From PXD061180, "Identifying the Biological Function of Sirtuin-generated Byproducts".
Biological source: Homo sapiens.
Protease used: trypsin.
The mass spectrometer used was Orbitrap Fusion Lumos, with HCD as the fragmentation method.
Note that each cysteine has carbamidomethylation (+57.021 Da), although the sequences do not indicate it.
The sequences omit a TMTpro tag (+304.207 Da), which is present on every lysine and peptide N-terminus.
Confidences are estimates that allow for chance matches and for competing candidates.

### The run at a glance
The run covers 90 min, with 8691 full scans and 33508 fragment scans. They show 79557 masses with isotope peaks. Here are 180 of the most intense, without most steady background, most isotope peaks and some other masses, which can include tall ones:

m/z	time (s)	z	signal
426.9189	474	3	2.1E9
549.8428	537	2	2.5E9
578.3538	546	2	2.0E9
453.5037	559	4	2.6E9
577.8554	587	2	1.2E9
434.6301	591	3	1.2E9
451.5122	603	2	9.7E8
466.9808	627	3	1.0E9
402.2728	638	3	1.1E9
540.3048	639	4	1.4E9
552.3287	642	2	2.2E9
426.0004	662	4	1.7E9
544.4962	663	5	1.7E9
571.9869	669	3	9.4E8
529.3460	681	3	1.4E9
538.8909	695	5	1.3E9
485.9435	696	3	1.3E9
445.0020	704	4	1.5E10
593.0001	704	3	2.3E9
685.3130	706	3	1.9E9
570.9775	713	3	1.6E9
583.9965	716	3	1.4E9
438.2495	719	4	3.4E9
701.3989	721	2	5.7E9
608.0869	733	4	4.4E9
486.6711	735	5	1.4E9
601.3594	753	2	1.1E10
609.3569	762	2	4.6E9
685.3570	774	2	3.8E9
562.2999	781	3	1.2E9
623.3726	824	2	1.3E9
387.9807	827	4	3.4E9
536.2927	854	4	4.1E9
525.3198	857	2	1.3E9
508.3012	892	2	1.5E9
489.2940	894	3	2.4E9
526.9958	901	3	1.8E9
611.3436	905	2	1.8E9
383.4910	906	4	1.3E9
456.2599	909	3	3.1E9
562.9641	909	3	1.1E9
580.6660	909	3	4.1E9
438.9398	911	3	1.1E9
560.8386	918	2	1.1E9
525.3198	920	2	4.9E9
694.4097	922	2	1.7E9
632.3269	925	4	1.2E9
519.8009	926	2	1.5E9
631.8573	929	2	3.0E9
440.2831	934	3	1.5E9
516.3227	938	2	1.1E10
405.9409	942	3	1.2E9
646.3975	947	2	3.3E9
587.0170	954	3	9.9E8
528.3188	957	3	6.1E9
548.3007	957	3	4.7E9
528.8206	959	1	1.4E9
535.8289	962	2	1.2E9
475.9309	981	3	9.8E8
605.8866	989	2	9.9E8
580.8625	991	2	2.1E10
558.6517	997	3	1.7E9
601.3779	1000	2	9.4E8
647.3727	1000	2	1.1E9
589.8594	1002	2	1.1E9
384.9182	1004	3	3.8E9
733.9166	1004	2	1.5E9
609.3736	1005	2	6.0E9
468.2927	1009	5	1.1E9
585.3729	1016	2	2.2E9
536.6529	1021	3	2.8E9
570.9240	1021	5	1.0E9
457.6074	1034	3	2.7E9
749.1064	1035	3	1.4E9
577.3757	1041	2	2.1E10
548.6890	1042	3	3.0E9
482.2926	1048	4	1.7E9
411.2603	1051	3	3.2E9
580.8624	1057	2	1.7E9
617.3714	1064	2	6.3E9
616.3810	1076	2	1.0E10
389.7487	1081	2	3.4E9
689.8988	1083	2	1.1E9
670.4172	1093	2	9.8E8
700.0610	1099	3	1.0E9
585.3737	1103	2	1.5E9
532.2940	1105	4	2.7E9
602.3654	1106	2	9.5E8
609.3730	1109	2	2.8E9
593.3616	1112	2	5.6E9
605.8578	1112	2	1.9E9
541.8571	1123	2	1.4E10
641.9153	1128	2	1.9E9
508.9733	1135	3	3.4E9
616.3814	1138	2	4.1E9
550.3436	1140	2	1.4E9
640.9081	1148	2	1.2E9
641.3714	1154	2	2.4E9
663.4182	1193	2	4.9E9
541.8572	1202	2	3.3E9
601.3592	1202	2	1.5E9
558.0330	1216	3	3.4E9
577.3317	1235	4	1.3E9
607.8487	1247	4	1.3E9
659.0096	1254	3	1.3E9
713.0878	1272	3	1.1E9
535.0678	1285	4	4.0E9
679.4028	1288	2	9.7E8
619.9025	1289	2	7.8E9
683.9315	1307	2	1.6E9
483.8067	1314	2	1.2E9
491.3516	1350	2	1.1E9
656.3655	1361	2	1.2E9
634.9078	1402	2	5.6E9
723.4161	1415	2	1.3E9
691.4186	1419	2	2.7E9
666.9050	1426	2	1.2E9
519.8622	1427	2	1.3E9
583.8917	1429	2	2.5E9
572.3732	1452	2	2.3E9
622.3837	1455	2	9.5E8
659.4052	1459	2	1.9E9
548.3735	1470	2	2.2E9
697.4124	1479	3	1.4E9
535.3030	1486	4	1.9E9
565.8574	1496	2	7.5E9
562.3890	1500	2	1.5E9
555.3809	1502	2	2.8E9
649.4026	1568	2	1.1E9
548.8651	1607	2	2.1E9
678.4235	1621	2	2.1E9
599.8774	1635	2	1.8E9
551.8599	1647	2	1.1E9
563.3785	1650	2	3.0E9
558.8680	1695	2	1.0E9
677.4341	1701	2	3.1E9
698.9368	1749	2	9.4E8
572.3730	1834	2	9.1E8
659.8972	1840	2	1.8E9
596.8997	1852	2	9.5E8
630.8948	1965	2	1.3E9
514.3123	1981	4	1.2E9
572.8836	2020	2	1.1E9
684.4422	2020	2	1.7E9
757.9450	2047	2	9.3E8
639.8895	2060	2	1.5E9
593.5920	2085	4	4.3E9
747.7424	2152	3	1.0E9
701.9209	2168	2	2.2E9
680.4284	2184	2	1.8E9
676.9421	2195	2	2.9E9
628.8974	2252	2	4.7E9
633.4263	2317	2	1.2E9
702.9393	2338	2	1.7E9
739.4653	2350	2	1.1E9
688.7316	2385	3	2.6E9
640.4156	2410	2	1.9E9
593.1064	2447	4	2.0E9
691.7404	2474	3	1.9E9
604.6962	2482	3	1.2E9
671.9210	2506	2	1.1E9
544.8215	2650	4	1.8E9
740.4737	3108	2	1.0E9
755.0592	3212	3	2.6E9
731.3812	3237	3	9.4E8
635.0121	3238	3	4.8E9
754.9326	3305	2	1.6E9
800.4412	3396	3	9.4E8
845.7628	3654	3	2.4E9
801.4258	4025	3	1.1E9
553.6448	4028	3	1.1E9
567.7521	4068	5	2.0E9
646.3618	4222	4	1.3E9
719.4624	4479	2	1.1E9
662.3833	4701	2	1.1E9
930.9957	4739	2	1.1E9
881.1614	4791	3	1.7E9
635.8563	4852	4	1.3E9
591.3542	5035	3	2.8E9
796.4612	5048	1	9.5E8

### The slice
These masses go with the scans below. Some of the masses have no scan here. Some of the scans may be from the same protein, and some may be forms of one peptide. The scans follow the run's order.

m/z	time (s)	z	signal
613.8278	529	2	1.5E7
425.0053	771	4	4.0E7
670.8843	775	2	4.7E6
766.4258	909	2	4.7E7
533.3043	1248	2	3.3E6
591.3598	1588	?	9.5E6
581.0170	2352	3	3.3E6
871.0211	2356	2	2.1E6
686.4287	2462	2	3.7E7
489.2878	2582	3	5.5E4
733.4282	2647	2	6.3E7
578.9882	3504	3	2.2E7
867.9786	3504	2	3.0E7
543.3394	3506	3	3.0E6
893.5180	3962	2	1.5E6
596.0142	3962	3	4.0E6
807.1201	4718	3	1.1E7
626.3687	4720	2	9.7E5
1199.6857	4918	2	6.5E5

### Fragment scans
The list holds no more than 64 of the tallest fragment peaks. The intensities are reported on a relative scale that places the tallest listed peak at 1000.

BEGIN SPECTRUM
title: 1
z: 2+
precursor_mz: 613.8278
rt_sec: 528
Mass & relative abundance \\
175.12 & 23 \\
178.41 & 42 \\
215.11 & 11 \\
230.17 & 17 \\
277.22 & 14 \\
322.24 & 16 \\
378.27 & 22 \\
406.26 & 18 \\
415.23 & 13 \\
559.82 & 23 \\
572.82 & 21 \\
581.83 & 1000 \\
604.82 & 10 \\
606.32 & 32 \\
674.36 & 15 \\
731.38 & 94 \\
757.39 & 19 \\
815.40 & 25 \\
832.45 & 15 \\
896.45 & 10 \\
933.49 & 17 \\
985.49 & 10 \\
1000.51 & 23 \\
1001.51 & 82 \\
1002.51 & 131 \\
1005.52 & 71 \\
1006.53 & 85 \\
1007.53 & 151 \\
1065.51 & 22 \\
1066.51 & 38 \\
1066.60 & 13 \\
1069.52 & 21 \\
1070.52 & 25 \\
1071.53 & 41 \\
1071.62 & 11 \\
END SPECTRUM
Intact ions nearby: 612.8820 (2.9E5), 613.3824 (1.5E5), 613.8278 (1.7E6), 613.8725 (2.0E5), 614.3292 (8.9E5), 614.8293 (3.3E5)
Candidate: TM(ox)GNATVGR (favoured, 80%)
Protein: Lamina-associated polypeptide 2, isoform alpha (TMPO, P42166), if the peptide is right
Matched peaks: y1 at 175.12, y7 at 674.36, b1 at 406.26, b6 at 896.45, y2-NH3 at 215.11, y4-NH3 at 415.23, y8-CH4SO at 757.39, b6-CH4SO at 832.45, a1 at 378.27, prec-CH4SO++ at 581.83, prec-H2O++ at 604.82

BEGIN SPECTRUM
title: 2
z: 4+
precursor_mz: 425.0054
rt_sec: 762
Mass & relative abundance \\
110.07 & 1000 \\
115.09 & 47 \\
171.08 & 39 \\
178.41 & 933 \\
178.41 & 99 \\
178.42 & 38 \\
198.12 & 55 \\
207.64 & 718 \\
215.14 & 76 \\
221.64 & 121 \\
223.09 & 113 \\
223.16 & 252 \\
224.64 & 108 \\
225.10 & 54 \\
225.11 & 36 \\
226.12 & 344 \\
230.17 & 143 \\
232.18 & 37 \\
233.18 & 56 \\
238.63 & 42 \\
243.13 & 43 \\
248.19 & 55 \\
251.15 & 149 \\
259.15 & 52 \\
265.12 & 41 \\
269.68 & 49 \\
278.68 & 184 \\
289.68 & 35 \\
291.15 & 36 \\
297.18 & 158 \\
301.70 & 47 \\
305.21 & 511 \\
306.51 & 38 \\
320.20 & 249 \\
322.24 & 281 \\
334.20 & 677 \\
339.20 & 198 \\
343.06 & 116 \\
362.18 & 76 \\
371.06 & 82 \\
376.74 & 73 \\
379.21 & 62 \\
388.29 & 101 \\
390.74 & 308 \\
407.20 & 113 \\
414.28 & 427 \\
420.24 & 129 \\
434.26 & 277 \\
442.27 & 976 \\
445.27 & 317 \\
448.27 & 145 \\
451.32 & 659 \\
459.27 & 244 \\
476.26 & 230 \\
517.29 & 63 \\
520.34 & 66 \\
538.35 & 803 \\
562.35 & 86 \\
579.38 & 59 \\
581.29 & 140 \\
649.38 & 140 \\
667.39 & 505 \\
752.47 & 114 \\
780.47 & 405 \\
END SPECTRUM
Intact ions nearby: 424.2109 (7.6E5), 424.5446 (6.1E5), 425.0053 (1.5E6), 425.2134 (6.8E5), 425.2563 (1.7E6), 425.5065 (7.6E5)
Candidate: HPQLHIESK (secure, 99%)
Protein: Casein kinase I isoform delta (CSNK1D, P48730) (or a close relative)
Matched peaks: y1 at 451.32, y2 at 538.35, y2++ at 269.68, b1 at 442.27, b1++ at 221.64, b3 at 667.39, b3++ at 334.20, b4 at 780.47, b4++ at 390.74, b5++ at 459.27, b5+++ at 306.51, y2-H2O at 520.34, y3-H2O at 649.38, a1 at 414.28, a4 at 752.47, internal PQ-CO at 198.12, internal IE-CO at 215.14, internal LH-CO at 223.16, internal PQ at 226.12, internal IE at 243.13, internal LH at 251.15, internal PQL at 339.20, internal QLH at 379.21, internal PQLH at 476.26, imm H at 110.07, intact tag at 305.21

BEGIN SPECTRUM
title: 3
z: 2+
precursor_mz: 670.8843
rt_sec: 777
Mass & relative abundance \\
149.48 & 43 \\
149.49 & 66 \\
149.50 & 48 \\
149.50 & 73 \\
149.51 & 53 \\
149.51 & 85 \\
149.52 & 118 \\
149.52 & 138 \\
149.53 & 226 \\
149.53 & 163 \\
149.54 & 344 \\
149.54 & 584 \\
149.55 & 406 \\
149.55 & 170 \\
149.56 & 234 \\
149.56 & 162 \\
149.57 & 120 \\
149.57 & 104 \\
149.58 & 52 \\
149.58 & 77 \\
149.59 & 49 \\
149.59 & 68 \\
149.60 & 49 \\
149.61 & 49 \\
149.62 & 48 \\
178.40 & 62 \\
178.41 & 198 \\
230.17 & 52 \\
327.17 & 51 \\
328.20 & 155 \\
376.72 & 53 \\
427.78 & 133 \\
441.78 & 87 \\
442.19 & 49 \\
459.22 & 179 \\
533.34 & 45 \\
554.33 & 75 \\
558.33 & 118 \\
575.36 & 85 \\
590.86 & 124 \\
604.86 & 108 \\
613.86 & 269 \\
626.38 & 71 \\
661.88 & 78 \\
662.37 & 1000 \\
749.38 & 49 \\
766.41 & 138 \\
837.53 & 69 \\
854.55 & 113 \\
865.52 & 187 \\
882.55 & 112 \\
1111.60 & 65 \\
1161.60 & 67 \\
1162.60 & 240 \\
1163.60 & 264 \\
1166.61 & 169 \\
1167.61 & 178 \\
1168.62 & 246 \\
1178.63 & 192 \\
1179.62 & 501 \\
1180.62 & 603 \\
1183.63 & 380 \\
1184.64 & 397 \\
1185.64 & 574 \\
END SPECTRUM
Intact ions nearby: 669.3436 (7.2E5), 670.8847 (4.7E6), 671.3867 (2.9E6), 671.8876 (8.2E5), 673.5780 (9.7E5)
Candidate: NRPPLPAGTN (uncertain, 50%)
Protein: Lamina-associated polypeptide 2, isoform alpha (TMPO, P42166), if the peptide is right
Matched peaks: y5 at 459.22, y8 at 766.41, b2 at 575.36, b5 at 882.55, b5++ at 441.78, b8++ at 554.33, b9++ at 604.86, y5-NH3 at 442.19, y8-NH3 at 749.38, b2-NH3 at 558.33, b5-NH3 at 865.52, a5 at 854.55, prec-H2O++ at 661.88, prec-NH3++ at 662.37, internal PAGT at 327.17

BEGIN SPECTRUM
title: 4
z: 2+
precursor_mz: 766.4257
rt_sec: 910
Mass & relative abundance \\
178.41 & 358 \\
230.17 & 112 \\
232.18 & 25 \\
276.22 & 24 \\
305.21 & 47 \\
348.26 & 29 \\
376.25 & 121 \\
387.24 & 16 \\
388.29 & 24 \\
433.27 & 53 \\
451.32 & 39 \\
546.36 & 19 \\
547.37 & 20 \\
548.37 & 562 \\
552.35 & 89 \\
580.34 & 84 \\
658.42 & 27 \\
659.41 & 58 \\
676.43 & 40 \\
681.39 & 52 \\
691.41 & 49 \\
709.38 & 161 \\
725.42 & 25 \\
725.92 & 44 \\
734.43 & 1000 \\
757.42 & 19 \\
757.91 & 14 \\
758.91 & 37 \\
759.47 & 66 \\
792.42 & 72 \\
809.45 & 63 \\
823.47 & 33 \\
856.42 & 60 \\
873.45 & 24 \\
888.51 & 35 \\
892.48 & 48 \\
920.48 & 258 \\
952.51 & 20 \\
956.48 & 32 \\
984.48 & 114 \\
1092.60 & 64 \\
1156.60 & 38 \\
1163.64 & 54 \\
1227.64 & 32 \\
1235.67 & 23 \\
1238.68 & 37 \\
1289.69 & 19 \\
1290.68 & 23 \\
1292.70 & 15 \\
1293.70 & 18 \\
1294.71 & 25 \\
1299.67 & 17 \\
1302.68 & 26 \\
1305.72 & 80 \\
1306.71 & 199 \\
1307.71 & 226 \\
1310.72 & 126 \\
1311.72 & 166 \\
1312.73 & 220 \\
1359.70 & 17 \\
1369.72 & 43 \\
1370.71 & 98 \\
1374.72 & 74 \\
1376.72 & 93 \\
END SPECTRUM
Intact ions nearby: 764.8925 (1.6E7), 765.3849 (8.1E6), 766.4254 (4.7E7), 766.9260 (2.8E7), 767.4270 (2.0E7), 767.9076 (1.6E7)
Candidate: AGFEM(ox)QPK (secure, 99%)
Protein: T-complex protein 1 subunit eta (CCT7, Q99832)
Matched peaks: y1 at 451.32, y2 at 548.37, y3 at 676.43, y4 at 823.47, y5 at 952.51, y7 at 1156.60, b1 at 376.25, b2 at 433.27, b3 at 580.34, b4 at 709.38, b5 at 856.42, b6 at 984.48, y3-H2O at 658.42, y3-NH3 at 659.41, y4-CH4SO at 759.47, y5-CH4SO at 888.51, y7-CH4SO at 1092.60, b5-CH4SO at 792.42, b6-CH4SO at 920.48, a1 at 348.26, a3 at 552.35, a4 at 681.39, a6 at 956.48, prec-CH4SO++ at 734.43, prec-H2O++ at 757.42, prec-NH3++ at 757.91, intact tag at 305.21

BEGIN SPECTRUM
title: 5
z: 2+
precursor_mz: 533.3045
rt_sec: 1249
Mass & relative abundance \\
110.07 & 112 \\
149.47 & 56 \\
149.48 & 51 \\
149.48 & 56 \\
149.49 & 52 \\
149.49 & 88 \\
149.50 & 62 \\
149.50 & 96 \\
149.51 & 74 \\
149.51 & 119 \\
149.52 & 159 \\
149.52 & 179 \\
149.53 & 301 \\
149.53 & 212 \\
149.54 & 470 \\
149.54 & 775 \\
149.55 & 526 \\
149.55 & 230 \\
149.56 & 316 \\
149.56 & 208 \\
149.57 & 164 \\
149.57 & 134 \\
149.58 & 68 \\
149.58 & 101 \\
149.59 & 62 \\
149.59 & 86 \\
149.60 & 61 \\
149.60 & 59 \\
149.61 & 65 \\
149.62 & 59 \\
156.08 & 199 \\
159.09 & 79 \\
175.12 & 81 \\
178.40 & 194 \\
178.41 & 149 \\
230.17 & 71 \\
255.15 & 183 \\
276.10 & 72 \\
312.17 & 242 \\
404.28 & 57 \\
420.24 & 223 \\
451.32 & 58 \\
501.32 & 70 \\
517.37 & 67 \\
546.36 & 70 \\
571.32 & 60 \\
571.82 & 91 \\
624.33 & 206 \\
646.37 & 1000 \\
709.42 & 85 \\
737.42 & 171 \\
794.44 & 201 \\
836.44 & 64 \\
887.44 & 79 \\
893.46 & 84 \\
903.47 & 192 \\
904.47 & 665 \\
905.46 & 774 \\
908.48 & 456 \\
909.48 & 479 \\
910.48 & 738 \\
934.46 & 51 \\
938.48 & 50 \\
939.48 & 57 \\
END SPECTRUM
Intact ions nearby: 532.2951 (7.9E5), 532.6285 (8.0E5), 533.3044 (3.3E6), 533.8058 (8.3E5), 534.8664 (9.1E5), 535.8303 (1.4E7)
Candidate: DFGLGPR (probable, 95%)
Protein: GPALPP motifs-containing protein 1 (GPALPP1, Q8IXQ4)
Matched peaks: y1 at 175.12, y6 at 646.37, b1 at 420.24, b3 at 624.33, b4 at 737.42, b5 at 794.44, y2-NH3 at 255.15, y3-NH3 at 312.17, a4 at 709.42

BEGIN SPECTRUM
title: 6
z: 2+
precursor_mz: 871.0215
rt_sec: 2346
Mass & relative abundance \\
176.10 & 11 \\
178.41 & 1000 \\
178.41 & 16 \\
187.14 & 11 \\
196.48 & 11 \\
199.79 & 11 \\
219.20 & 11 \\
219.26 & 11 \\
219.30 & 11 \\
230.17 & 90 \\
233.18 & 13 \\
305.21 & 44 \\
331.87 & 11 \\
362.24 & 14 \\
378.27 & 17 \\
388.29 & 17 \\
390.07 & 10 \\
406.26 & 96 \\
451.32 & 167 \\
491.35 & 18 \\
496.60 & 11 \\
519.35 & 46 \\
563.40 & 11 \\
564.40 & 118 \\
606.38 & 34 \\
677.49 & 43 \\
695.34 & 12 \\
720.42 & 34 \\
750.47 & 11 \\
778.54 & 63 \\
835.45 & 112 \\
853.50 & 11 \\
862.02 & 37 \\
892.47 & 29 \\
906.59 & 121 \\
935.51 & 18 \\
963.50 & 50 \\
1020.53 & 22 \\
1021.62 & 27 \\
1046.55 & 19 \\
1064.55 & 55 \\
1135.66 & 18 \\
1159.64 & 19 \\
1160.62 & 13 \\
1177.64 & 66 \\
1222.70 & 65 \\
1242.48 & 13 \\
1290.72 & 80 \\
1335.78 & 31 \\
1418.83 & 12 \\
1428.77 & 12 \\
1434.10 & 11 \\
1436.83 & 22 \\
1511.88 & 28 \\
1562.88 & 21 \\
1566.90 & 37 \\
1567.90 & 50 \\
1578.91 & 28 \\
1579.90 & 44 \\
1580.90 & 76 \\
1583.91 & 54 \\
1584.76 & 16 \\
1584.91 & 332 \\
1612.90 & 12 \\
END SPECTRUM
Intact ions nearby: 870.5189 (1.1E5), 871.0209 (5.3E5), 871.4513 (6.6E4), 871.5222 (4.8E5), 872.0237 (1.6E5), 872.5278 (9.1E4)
Candidate: TISNDGATILK (secure, 99%)
Protein: T-complex protein 1 subunit eta (CCT7, Q99832)
Matched peaks: y1 at 451.32, y2 at 564.40, y3 at 677.49, y4 at 778.54, y6 at 906.59, y7 at 1021.62, y8 at 1135.66, y9 at 1222.70, y10 at 1335.78, b1 at 406.26, b2 at 519.35, b3 at 606.38, b4 at 720.42, b5 at 835.45, b6 at 892.47, b7 at 963.50, b8 at 1064.55, b9 at 1177.64, b10 at 1290.72, b8-H2O at 1046.55, b9-H2O at 1159.64, a1 at 378.27, a2 at 491.35, a7 at 935.51, prec-H2O++ at 862.02, intact tag at 305.21

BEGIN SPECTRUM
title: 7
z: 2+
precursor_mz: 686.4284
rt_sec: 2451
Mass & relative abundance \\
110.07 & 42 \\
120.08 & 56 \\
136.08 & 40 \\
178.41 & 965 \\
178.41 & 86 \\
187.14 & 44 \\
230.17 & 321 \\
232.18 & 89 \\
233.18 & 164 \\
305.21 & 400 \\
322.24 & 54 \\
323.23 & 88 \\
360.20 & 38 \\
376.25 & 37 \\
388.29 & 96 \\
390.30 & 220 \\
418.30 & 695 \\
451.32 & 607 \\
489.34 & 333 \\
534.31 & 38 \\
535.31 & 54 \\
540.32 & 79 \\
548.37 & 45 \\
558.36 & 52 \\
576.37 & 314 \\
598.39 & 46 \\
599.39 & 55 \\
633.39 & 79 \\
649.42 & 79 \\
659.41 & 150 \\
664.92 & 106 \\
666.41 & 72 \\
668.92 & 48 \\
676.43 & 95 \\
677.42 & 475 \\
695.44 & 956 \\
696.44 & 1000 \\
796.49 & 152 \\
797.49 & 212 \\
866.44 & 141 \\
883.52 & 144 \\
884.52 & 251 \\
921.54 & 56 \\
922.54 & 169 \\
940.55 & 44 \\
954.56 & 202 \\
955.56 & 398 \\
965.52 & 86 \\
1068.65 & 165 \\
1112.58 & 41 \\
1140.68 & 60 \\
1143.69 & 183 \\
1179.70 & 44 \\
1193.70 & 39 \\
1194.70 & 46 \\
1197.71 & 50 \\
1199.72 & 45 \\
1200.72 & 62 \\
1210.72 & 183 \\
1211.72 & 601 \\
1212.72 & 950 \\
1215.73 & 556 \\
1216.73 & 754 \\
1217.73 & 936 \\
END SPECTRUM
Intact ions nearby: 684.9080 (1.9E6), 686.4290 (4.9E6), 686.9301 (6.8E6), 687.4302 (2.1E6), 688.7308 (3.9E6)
Candidate: LASTPFK (secure, 99%)
Protein: Lamina-associated polypeptide 2, isoform alpha (TMPO, P42166)
Matched peaks: y1 at 451.32, y2 at 598.39, y3 at 695.44, y4 at 796.49, y5 at 883.52, y6 at 954.56, b1 at 418.30, b2 at 489.34, b3 at 576.37, b4 at 677.42, b6 at 921.54, b3-H2O at 558.36, b4-H2O at 659.41, a1 at 390.30, a3 at 548.37, a4 at 649.42, imm F at 120.08, intact tag at 305.21

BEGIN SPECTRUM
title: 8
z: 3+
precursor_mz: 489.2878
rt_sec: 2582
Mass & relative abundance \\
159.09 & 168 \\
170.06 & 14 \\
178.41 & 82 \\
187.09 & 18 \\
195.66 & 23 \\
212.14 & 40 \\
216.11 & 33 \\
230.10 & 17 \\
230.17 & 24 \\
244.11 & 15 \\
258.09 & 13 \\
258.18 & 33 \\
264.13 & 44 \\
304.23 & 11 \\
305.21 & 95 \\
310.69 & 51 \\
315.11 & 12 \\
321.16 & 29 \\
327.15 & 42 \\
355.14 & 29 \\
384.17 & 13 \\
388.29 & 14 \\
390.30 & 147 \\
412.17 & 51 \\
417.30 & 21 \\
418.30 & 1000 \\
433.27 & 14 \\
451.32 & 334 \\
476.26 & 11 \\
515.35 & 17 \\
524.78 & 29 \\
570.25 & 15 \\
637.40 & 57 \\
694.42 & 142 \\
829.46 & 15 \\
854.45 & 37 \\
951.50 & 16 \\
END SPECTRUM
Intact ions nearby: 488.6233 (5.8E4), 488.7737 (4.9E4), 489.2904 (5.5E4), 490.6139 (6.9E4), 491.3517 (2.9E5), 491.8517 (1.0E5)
Candidate: IPPCGWK (secure, 99%)
Protein: Ubiquitin carboxyl-terminal hydrolase 5 (USP5, P45974)
Matched peaks: y1 at 451.32, y2 at 637.40, y3 at 694.42, y4 at 854.45, y5 at 951.50, y5++ at 476.26, y6++ at 524.78, b1 at 418.30, b2 at 515.35, b5 at 829.46, y2-NH3++ at 310.69, a1 at 390.30, internal GW-CO at 216.11, internal PC-CO at 230.10, internal GW at 244.11, internal PC at 258.09, internal PCG at 315.11, internal PPC at 355.14, internal PPCG at 412.17, imm W at 159.09, intact tag at 305.21

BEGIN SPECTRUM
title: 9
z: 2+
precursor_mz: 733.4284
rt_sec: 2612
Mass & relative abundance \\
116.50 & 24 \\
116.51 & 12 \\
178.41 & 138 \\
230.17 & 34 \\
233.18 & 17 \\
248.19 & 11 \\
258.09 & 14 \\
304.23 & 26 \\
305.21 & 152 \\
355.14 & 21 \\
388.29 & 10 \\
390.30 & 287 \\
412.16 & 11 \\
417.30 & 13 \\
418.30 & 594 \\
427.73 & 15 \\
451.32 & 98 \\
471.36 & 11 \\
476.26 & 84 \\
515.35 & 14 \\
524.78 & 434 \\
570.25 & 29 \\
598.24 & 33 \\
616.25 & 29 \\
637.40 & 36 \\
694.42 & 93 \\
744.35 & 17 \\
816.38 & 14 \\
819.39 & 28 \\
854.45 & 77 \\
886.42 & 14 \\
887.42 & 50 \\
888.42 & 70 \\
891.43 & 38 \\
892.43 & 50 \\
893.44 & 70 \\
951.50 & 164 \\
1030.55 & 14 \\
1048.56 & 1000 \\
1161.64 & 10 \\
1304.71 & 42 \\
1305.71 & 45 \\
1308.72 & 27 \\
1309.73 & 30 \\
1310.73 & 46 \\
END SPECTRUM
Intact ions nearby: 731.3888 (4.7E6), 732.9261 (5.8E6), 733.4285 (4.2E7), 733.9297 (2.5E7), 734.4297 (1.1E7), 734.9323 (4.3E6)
The same neutral mass as scan 8, in a different charge state. Recurring here: scan 8's b2, y1, y2, y3, y4, y5, y5++ and y6++.
Candidate: IPPCGWK (secure, 99%)
Protein: Ubiquitin carboxyl-terminal hydrolase 5 (USP5, P45974)
Matched peaks: y1 at 451.32, y2 at 637.40, y3 at 694.42, y4 at 854.45, y4++ at 427.73, y5 at 951.50, y5++ at 476.26, y6 at 1048.56, y6++ at 524.78, b1 at 418.30, b2 at 515.35, a1 at 390.30, internal PC at 258.09, internal PPC at 355.14, internal PPCG at 412.16, internal PPCGW at 598.24, intact tag at 305.21

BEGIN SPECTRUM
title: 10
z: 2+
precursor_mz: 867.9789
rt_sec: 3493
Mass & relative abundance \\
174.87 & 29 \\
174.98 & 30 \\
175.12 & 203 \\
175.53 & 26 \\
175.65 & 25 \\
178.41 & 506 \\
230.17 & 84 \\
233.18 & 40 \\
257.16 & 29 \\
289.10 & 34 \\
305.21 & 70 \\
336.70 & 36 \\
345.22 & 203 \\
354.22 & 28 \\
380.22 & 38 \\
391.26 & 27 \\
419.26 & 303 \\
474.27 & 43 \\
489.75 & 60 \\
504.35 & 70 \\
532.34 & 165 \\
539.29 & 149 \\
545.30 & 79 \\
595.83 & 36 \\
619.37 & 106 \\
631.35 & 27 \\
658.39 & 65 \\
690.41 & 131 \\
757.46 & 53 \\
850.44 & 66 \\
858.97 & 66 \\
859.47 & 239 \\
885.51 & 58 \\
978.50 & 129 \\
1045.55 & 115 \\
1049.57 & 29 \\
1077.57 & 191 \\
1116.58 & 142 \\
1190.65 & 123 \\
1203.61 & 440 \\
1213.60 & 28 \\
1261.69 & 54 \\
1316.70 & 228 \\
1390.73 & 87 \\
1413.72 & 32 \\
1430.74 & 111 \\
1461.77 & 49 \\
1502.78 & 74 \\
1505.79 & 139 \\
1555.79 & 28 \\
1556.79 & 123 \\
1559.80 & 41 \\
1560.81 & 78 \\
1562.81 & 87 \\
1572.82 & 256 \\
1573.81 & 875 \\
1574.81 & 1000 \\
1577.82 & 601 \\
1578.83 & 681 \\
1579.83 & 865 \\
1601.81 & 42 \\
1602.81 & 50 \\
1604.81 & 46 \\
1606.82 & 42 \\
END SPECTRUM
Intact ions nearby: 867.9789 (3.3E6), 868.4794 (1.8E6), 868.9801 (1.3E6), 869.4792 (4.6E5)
Candidate: NISACQVIAEAVR (secure, 99%)
Protein: T-complex protein 1 subunit eta (CCT7, Q99832)
Matched peaks: y1 at 175.12, y3 at 345.22, y4 at 474.27, y5 at 545.30, y6 at 658.39, y7 at 757.46, y8 at 885.51, y9 at 1045.55, y10 at 1116.58, y11 at 1203.61, y12 at 1316.70, b1 at 419.26, b2 at 532.34, b3 at 619.37, b4 at 690.41, b5 at 850.44, b6 at 978.50, b7 at 1077.57, b8 at 1190.65, b9 at 1261.69, b10 at 1390.73, b11 at 1461.77, y2-NH3 at 257.16, a1 at 391.26, a2 at 504.35, a7 at 1049.57, prec-H2O++ at 858.97, prec-NH3++ at 859.47, intact tag at 305.21

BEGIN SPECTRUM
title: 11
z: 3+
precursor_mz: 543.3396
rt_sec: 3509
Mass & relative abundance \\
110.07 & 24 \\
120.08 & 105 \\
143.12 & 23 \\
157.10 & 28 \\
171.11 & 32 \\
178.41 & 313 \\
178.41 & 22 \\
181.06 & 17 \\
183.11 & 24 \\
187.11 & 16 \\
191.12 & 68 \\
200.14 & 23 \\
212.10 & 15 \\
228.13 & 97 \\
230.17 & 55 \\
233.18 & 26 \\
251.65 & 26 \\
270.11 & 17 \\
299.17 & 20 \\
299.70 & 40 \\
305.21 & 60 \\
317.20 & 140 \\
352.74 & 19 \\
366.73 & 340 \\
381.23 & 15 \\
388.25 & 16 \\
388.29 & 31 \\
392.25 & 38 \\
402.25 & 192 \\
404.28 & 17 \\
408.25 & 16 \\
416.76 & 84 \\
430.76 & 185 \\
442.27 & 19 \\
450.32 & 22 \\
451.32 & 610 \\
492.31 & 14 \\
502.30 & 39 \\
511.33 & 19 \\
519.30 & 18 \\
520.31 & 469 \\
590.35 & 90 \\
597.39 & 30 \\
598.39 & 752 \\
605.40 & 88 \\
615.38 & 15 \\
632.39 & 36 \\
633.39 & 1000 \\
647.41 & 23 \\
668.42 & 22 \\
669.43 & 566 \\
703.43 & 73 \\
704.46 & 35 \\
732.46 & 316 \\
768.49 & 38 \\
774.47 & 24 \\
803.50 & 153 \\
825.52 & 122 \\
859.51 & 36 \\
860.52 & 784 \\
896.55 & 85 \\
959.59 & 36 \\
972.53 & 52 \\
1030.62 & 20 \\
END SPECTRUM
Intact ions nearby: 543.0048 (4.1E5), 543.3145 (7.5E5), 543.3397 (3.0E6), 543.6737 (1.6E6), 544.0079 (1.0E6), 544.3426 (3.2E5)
Candidate: SQLVAGVAFK (secure, 99%)
Protein: T-complex protein 1 subunit eta (CCT7, Q99832)
Matched peaks: y1 at 451.32, y2 at 598.39, y2++ at 299.70, y3 at 669.43, y4 at 768.49, y5 at 825.52, y6 at 896.55, b1 at 392.25, b2 at 520.31, b3 at 633.39, b4 at 732.46, b5 at 803.50, b6 at 860.52, b7 at 959.59, b8 at 1030.62, b2-H2O at 502.30, b3-H2O at 615.38, a2 at 492.31, a3 at 605.40, a4 at 704.46, internal VA-CO at 143.12, internal GV at 157.10, internal VA at 171.11, internal VAG at 228.13, internal AGVA at 299.17, imm F at 120.08, intact tag at 305.21

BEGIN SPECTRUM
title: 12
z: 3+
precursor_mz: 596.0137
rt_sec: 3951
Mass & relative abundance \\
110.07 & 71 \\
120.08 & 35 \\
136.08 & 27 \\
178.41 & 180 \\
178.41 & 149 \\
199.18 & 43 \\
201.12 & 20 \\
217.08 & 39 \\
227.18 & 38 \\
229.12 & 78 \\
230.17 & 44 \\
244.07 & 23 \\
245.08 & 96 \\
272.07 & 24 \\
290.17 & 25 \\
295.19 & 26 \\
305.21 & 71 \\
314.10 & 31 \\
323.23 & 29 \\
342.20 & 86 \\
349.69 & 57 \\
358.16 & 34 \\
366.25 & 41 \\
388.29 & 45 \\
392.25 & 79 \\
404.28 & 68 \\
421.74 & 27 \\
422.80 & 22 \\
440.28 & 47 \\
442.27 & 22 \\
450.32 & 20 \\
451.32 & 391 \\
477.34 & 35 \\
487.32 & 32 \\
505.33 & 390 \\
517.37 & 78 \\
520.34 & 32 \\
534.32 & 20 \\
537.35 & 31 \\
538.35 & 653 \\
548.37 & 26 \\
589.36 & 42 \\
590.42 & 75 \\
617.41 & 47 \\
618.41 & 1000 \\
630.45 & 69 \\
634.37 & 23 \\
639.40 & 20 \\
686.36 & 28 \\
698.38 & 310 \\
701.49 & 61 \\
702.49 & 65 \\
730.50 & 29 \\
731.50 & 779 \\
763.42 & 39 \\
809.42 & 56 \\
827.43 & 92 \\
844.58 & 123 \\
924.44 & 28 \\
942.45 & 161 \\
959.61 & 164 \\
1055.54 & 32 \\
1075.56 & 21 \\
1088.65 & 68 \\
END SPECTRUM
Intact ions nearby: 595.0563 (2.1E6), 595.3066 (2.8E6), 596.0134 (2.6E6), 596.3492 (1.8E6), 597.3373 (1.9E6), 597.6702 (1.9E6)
Candidate: SLILLDECSK (secure, 99%)
Protein: FAST kinase domain-containing protein 2, mitochondrial (FASTKD2, Q9NYY8)
Matched peaks: y1 at 451.32, y2 at 538.35, y3 at 698.38, y3++ at 349.69, y4 at 827.43, y5 at 942.45, y6 at 1055.54, b1 at 392.25, b2 at 505.33, b3 at 618.41, b4 at 731.50, b5 at 844.58, b6 at 959.61, b7 at 1088.65, y2-H2O at 520.34, y4-H2O at 809.42, y5-H2O at 924.44, b2-H2O at 487.32, a2 at 477.34, a3 at 590.42, internal LI-CO at 199.18, internal LD-CO at 201.12, internal DE-CO at 217.08, internal LI at 227.18, internal LD at 229.12, internal DE at 245.08, internal LLD at 342.20, internal LDE at 358.16, intact tag at 305.21

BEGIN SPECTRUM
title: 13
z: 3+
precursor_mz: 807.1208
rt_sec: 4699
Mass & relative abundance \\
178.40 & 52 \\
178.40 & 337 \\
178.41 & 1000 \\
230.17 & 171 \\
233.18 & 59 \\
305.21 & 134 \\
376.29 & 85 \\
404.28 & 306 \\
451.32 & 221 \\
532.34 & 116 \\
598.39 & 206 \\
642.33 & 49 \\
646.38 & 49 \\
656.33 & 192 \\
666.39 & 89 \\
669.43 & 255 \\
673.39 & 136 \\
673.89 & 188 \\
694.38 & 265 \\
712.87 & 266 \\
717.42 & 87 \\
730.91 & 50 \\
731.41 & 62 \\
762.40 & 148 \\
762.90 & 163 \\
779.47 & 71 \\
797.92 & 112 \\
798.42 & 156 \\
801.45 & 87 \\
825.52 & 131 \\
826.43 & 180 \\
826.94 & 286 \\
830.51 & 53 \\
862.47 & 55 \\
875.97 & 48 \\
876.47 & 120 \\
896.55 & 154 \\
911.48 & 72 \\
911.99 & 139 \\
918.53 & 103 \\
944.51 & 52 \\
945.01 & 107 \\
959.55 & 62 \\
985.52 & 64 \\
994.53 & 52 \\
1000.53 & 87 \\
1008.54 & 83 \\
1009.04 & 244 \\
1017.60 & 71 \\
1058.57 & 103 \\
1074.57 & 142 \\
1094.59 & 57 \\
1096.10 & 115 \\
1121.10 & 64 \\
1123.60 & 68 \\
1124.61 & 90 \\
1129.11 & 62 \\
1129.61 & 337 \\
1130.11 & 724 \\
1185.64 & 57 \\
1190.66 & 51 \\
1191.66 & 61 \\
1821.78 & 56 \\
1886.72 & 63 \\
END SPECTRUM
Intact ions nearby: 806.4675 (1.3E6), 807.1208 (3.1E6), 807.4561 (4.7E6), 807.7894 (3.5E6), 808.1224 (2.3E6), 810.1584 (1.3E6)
Candidate: unknown

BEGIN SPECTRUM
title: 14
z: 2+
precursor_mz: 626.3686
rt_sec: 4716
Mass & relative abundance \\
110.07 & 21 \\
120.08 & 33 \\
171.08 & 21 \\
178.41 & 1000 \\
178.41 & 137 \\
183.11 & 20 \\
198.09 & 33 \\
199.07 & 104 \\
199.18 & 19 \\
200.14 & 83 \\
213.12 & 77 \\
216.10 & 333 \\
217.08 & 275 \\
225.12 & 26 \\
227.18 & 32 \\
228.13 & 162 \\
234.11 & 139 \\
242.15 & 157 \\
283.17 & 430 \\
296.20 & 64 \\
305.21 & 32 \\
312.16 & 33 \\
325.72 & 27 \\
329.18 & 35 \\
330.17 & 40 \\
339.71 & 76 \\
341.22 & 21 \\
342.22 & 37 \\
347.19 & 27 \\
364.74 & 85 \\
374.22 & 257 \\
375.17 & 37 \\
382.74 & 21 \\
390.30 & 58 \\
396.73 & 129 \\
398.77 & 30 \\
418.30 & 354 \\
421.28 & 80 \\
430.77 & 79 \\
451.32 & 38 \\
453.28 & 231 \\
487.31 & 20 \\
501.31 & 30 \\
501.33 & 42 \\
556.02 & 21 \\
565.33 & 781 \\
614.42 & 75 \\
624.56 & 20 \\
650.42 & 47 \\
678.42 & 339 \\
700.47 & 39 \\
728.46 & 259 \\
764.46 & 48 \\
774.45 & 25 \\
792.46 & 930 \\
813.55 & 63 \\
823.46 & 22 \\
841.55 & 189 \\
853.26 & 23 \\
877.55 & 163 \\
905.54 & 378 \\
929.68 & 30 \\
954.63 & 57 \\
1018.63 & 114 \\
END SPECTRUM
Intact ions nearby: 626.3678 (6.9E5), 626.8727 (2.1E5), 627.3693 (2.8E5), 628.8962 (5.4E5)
Candidate: IM(ox)INILQS (secure, 99%)
Protein: FAST kinase domain-containing protein 2, mitochondrial (FASTKD2, Q9NYY8)
Matched peaks: y2 at 234.11, y3 at 347.19, b1 at 418.30, b2 at 565.33, b3 at 678.42, b4 at 792.46, b5 at 905.54, b6 at 1018.63, y2-H2O at 216.10, y2-NH3 at 217.08, y3-H2O at 329.18, y3-NH3 at 330.17, b2-CH4SO at 501.33, b3-CH4SO at 614.42, b4-CH4SO at 728.46, b4-H2O at 774.45, b5-CH4SO at 841.55, b6-CH4SO at 954.63, a1 at 390.30, a3 at 650.42, a4 at 764.46, a5 at 877.55, internal IL-CO at 199.18, internal IN-CO at 200.14, internal IL at 227.18, internal IN at 228.13, internal LQ at 242.15, internal INI at 341.22, internal M(ox)IN at 375.17, intact tag at 305.21

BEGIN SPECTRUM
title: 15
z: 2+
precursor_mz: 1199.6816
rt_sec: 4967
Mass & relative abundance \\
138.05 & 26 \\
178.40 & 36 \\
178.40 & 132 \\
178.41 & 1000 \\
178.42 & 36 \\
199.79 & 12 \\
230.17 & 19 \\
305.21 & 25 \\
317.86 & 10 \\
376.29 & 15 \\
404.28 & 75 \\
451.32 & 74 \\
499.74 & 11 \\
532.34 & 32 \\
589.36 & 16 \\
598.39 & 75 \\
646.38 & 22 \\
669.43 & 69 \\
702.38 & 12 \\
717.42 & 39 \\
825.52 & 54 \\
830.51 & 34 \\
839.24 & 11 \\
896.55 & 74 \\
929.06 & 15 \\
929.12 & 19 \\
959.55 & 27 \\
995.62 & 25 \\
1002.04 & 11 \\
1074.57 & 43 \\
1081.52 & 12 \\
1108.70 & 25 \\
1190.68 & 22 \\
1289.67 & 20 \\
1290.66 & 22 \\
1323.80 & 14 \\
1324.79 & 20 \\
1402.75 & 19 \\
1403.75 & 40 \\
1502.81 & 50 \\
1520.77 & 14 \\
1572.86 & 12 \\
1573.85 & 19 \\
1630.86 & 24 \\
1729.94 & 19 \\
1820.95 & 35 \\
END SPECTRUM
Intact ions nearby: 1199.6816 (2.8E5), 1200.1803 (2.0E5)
Compared with scan 11, the neutral mass is about 770.35 Da heavier. The peaks in common include that scan's y1, y2, y3, y5 and y6. Moved by the same mass: that scan's b2 to 1290.66 (b10 here), b3 to 1403.75 (b11 here), b4 to 1502.81 (b12 here), b5 to 1573.85 (b13 here), b6 to 1630.86 (b14 here).
Candidate: VQGGALEDSQ(deam)LVAGVAFK (probable, 95%)
Protein: T-complex protein 1 subunit eta (CCT7, Q99832)
Matched peaks: y1 at 451.32, y2 at 598.39, y3 at 669.43, y5 at 825.52, y6 at 896.55, y7 at 995.62, y8 at 1108.70, y10 at 1324.79, b1 at 404.28, b2 at 532.34, b3 at 589.36, b4 at 646.38, b5 at 717.42, b6 at 830.51, b7 at 959.55, b8 at 1074.57, b10 at 1290.66, b11 at 1403.75, b12 at 1502.81, b13 at 1573.85, b14 at 1630.86, b15 at 1729.94, a1 at 376.29, prec-H2O++ at 1190.68, intact tag at 305.21

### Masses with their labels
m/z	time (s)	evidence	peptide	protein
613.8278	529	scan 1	TM(ox)GNATVGR (uncertain)	TMPO, if the peptide is right
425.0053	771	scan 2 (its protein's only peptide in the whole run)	HPQLHIESK	CSNK1D (or a close relative) (rests on one peptide)
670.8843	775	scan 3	NRPPLPAGTN (only a guess)	TMPO, if the peptide is right
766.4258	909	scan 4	AGFEM(ox)QPK	CCT7
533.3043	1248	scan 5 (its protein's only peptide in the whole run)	DFGLGPR	GPALPP1 (rests on one peptide)
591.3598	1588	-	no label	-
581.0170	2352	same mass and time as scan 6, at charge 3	TISNDGATILK	CCT7
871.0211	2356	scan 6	TISNDGATILK	CCT7
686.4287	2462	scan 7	LASTPFK	TMPO
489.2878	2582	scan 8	IPPCGWK	USP5
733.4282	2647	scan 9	IPPCGWK	USP5
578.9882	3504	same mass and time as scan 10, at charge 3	NISACQVIAEAVR	CCT7
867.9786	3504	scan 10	NISACQVIAEAVR	CCT7
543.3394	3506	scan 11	SQLVAGVAFK	CCT7
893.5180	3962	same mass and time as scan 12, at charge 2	SLILLDECSK	FASTKD2
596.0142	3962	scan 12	SLILLDECSK	FASTKD2
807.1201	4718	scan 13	no label	-
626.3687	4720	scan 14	IM(ox)INILQS	FASTKD2
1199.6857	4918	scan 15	VQGGALEDSQ(deam)LVAGVAFK	CCT7

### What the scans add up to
- Scans 4, 6, 10, 11 and 15: 5 peptides of T-complex protein 1 subunit eta (CCT7, Q99832). These scans cover residues 25-37, 57-67, 200-217 and 223-230 of its 543 residues.
- Scans 12 and 14: 2 peptides of FAST kinase domain-containing protein 2, mitochondrial (FASTKD2, Q9NYY8). These scans cover residues 359-368 and 381-388 of its 710 residues.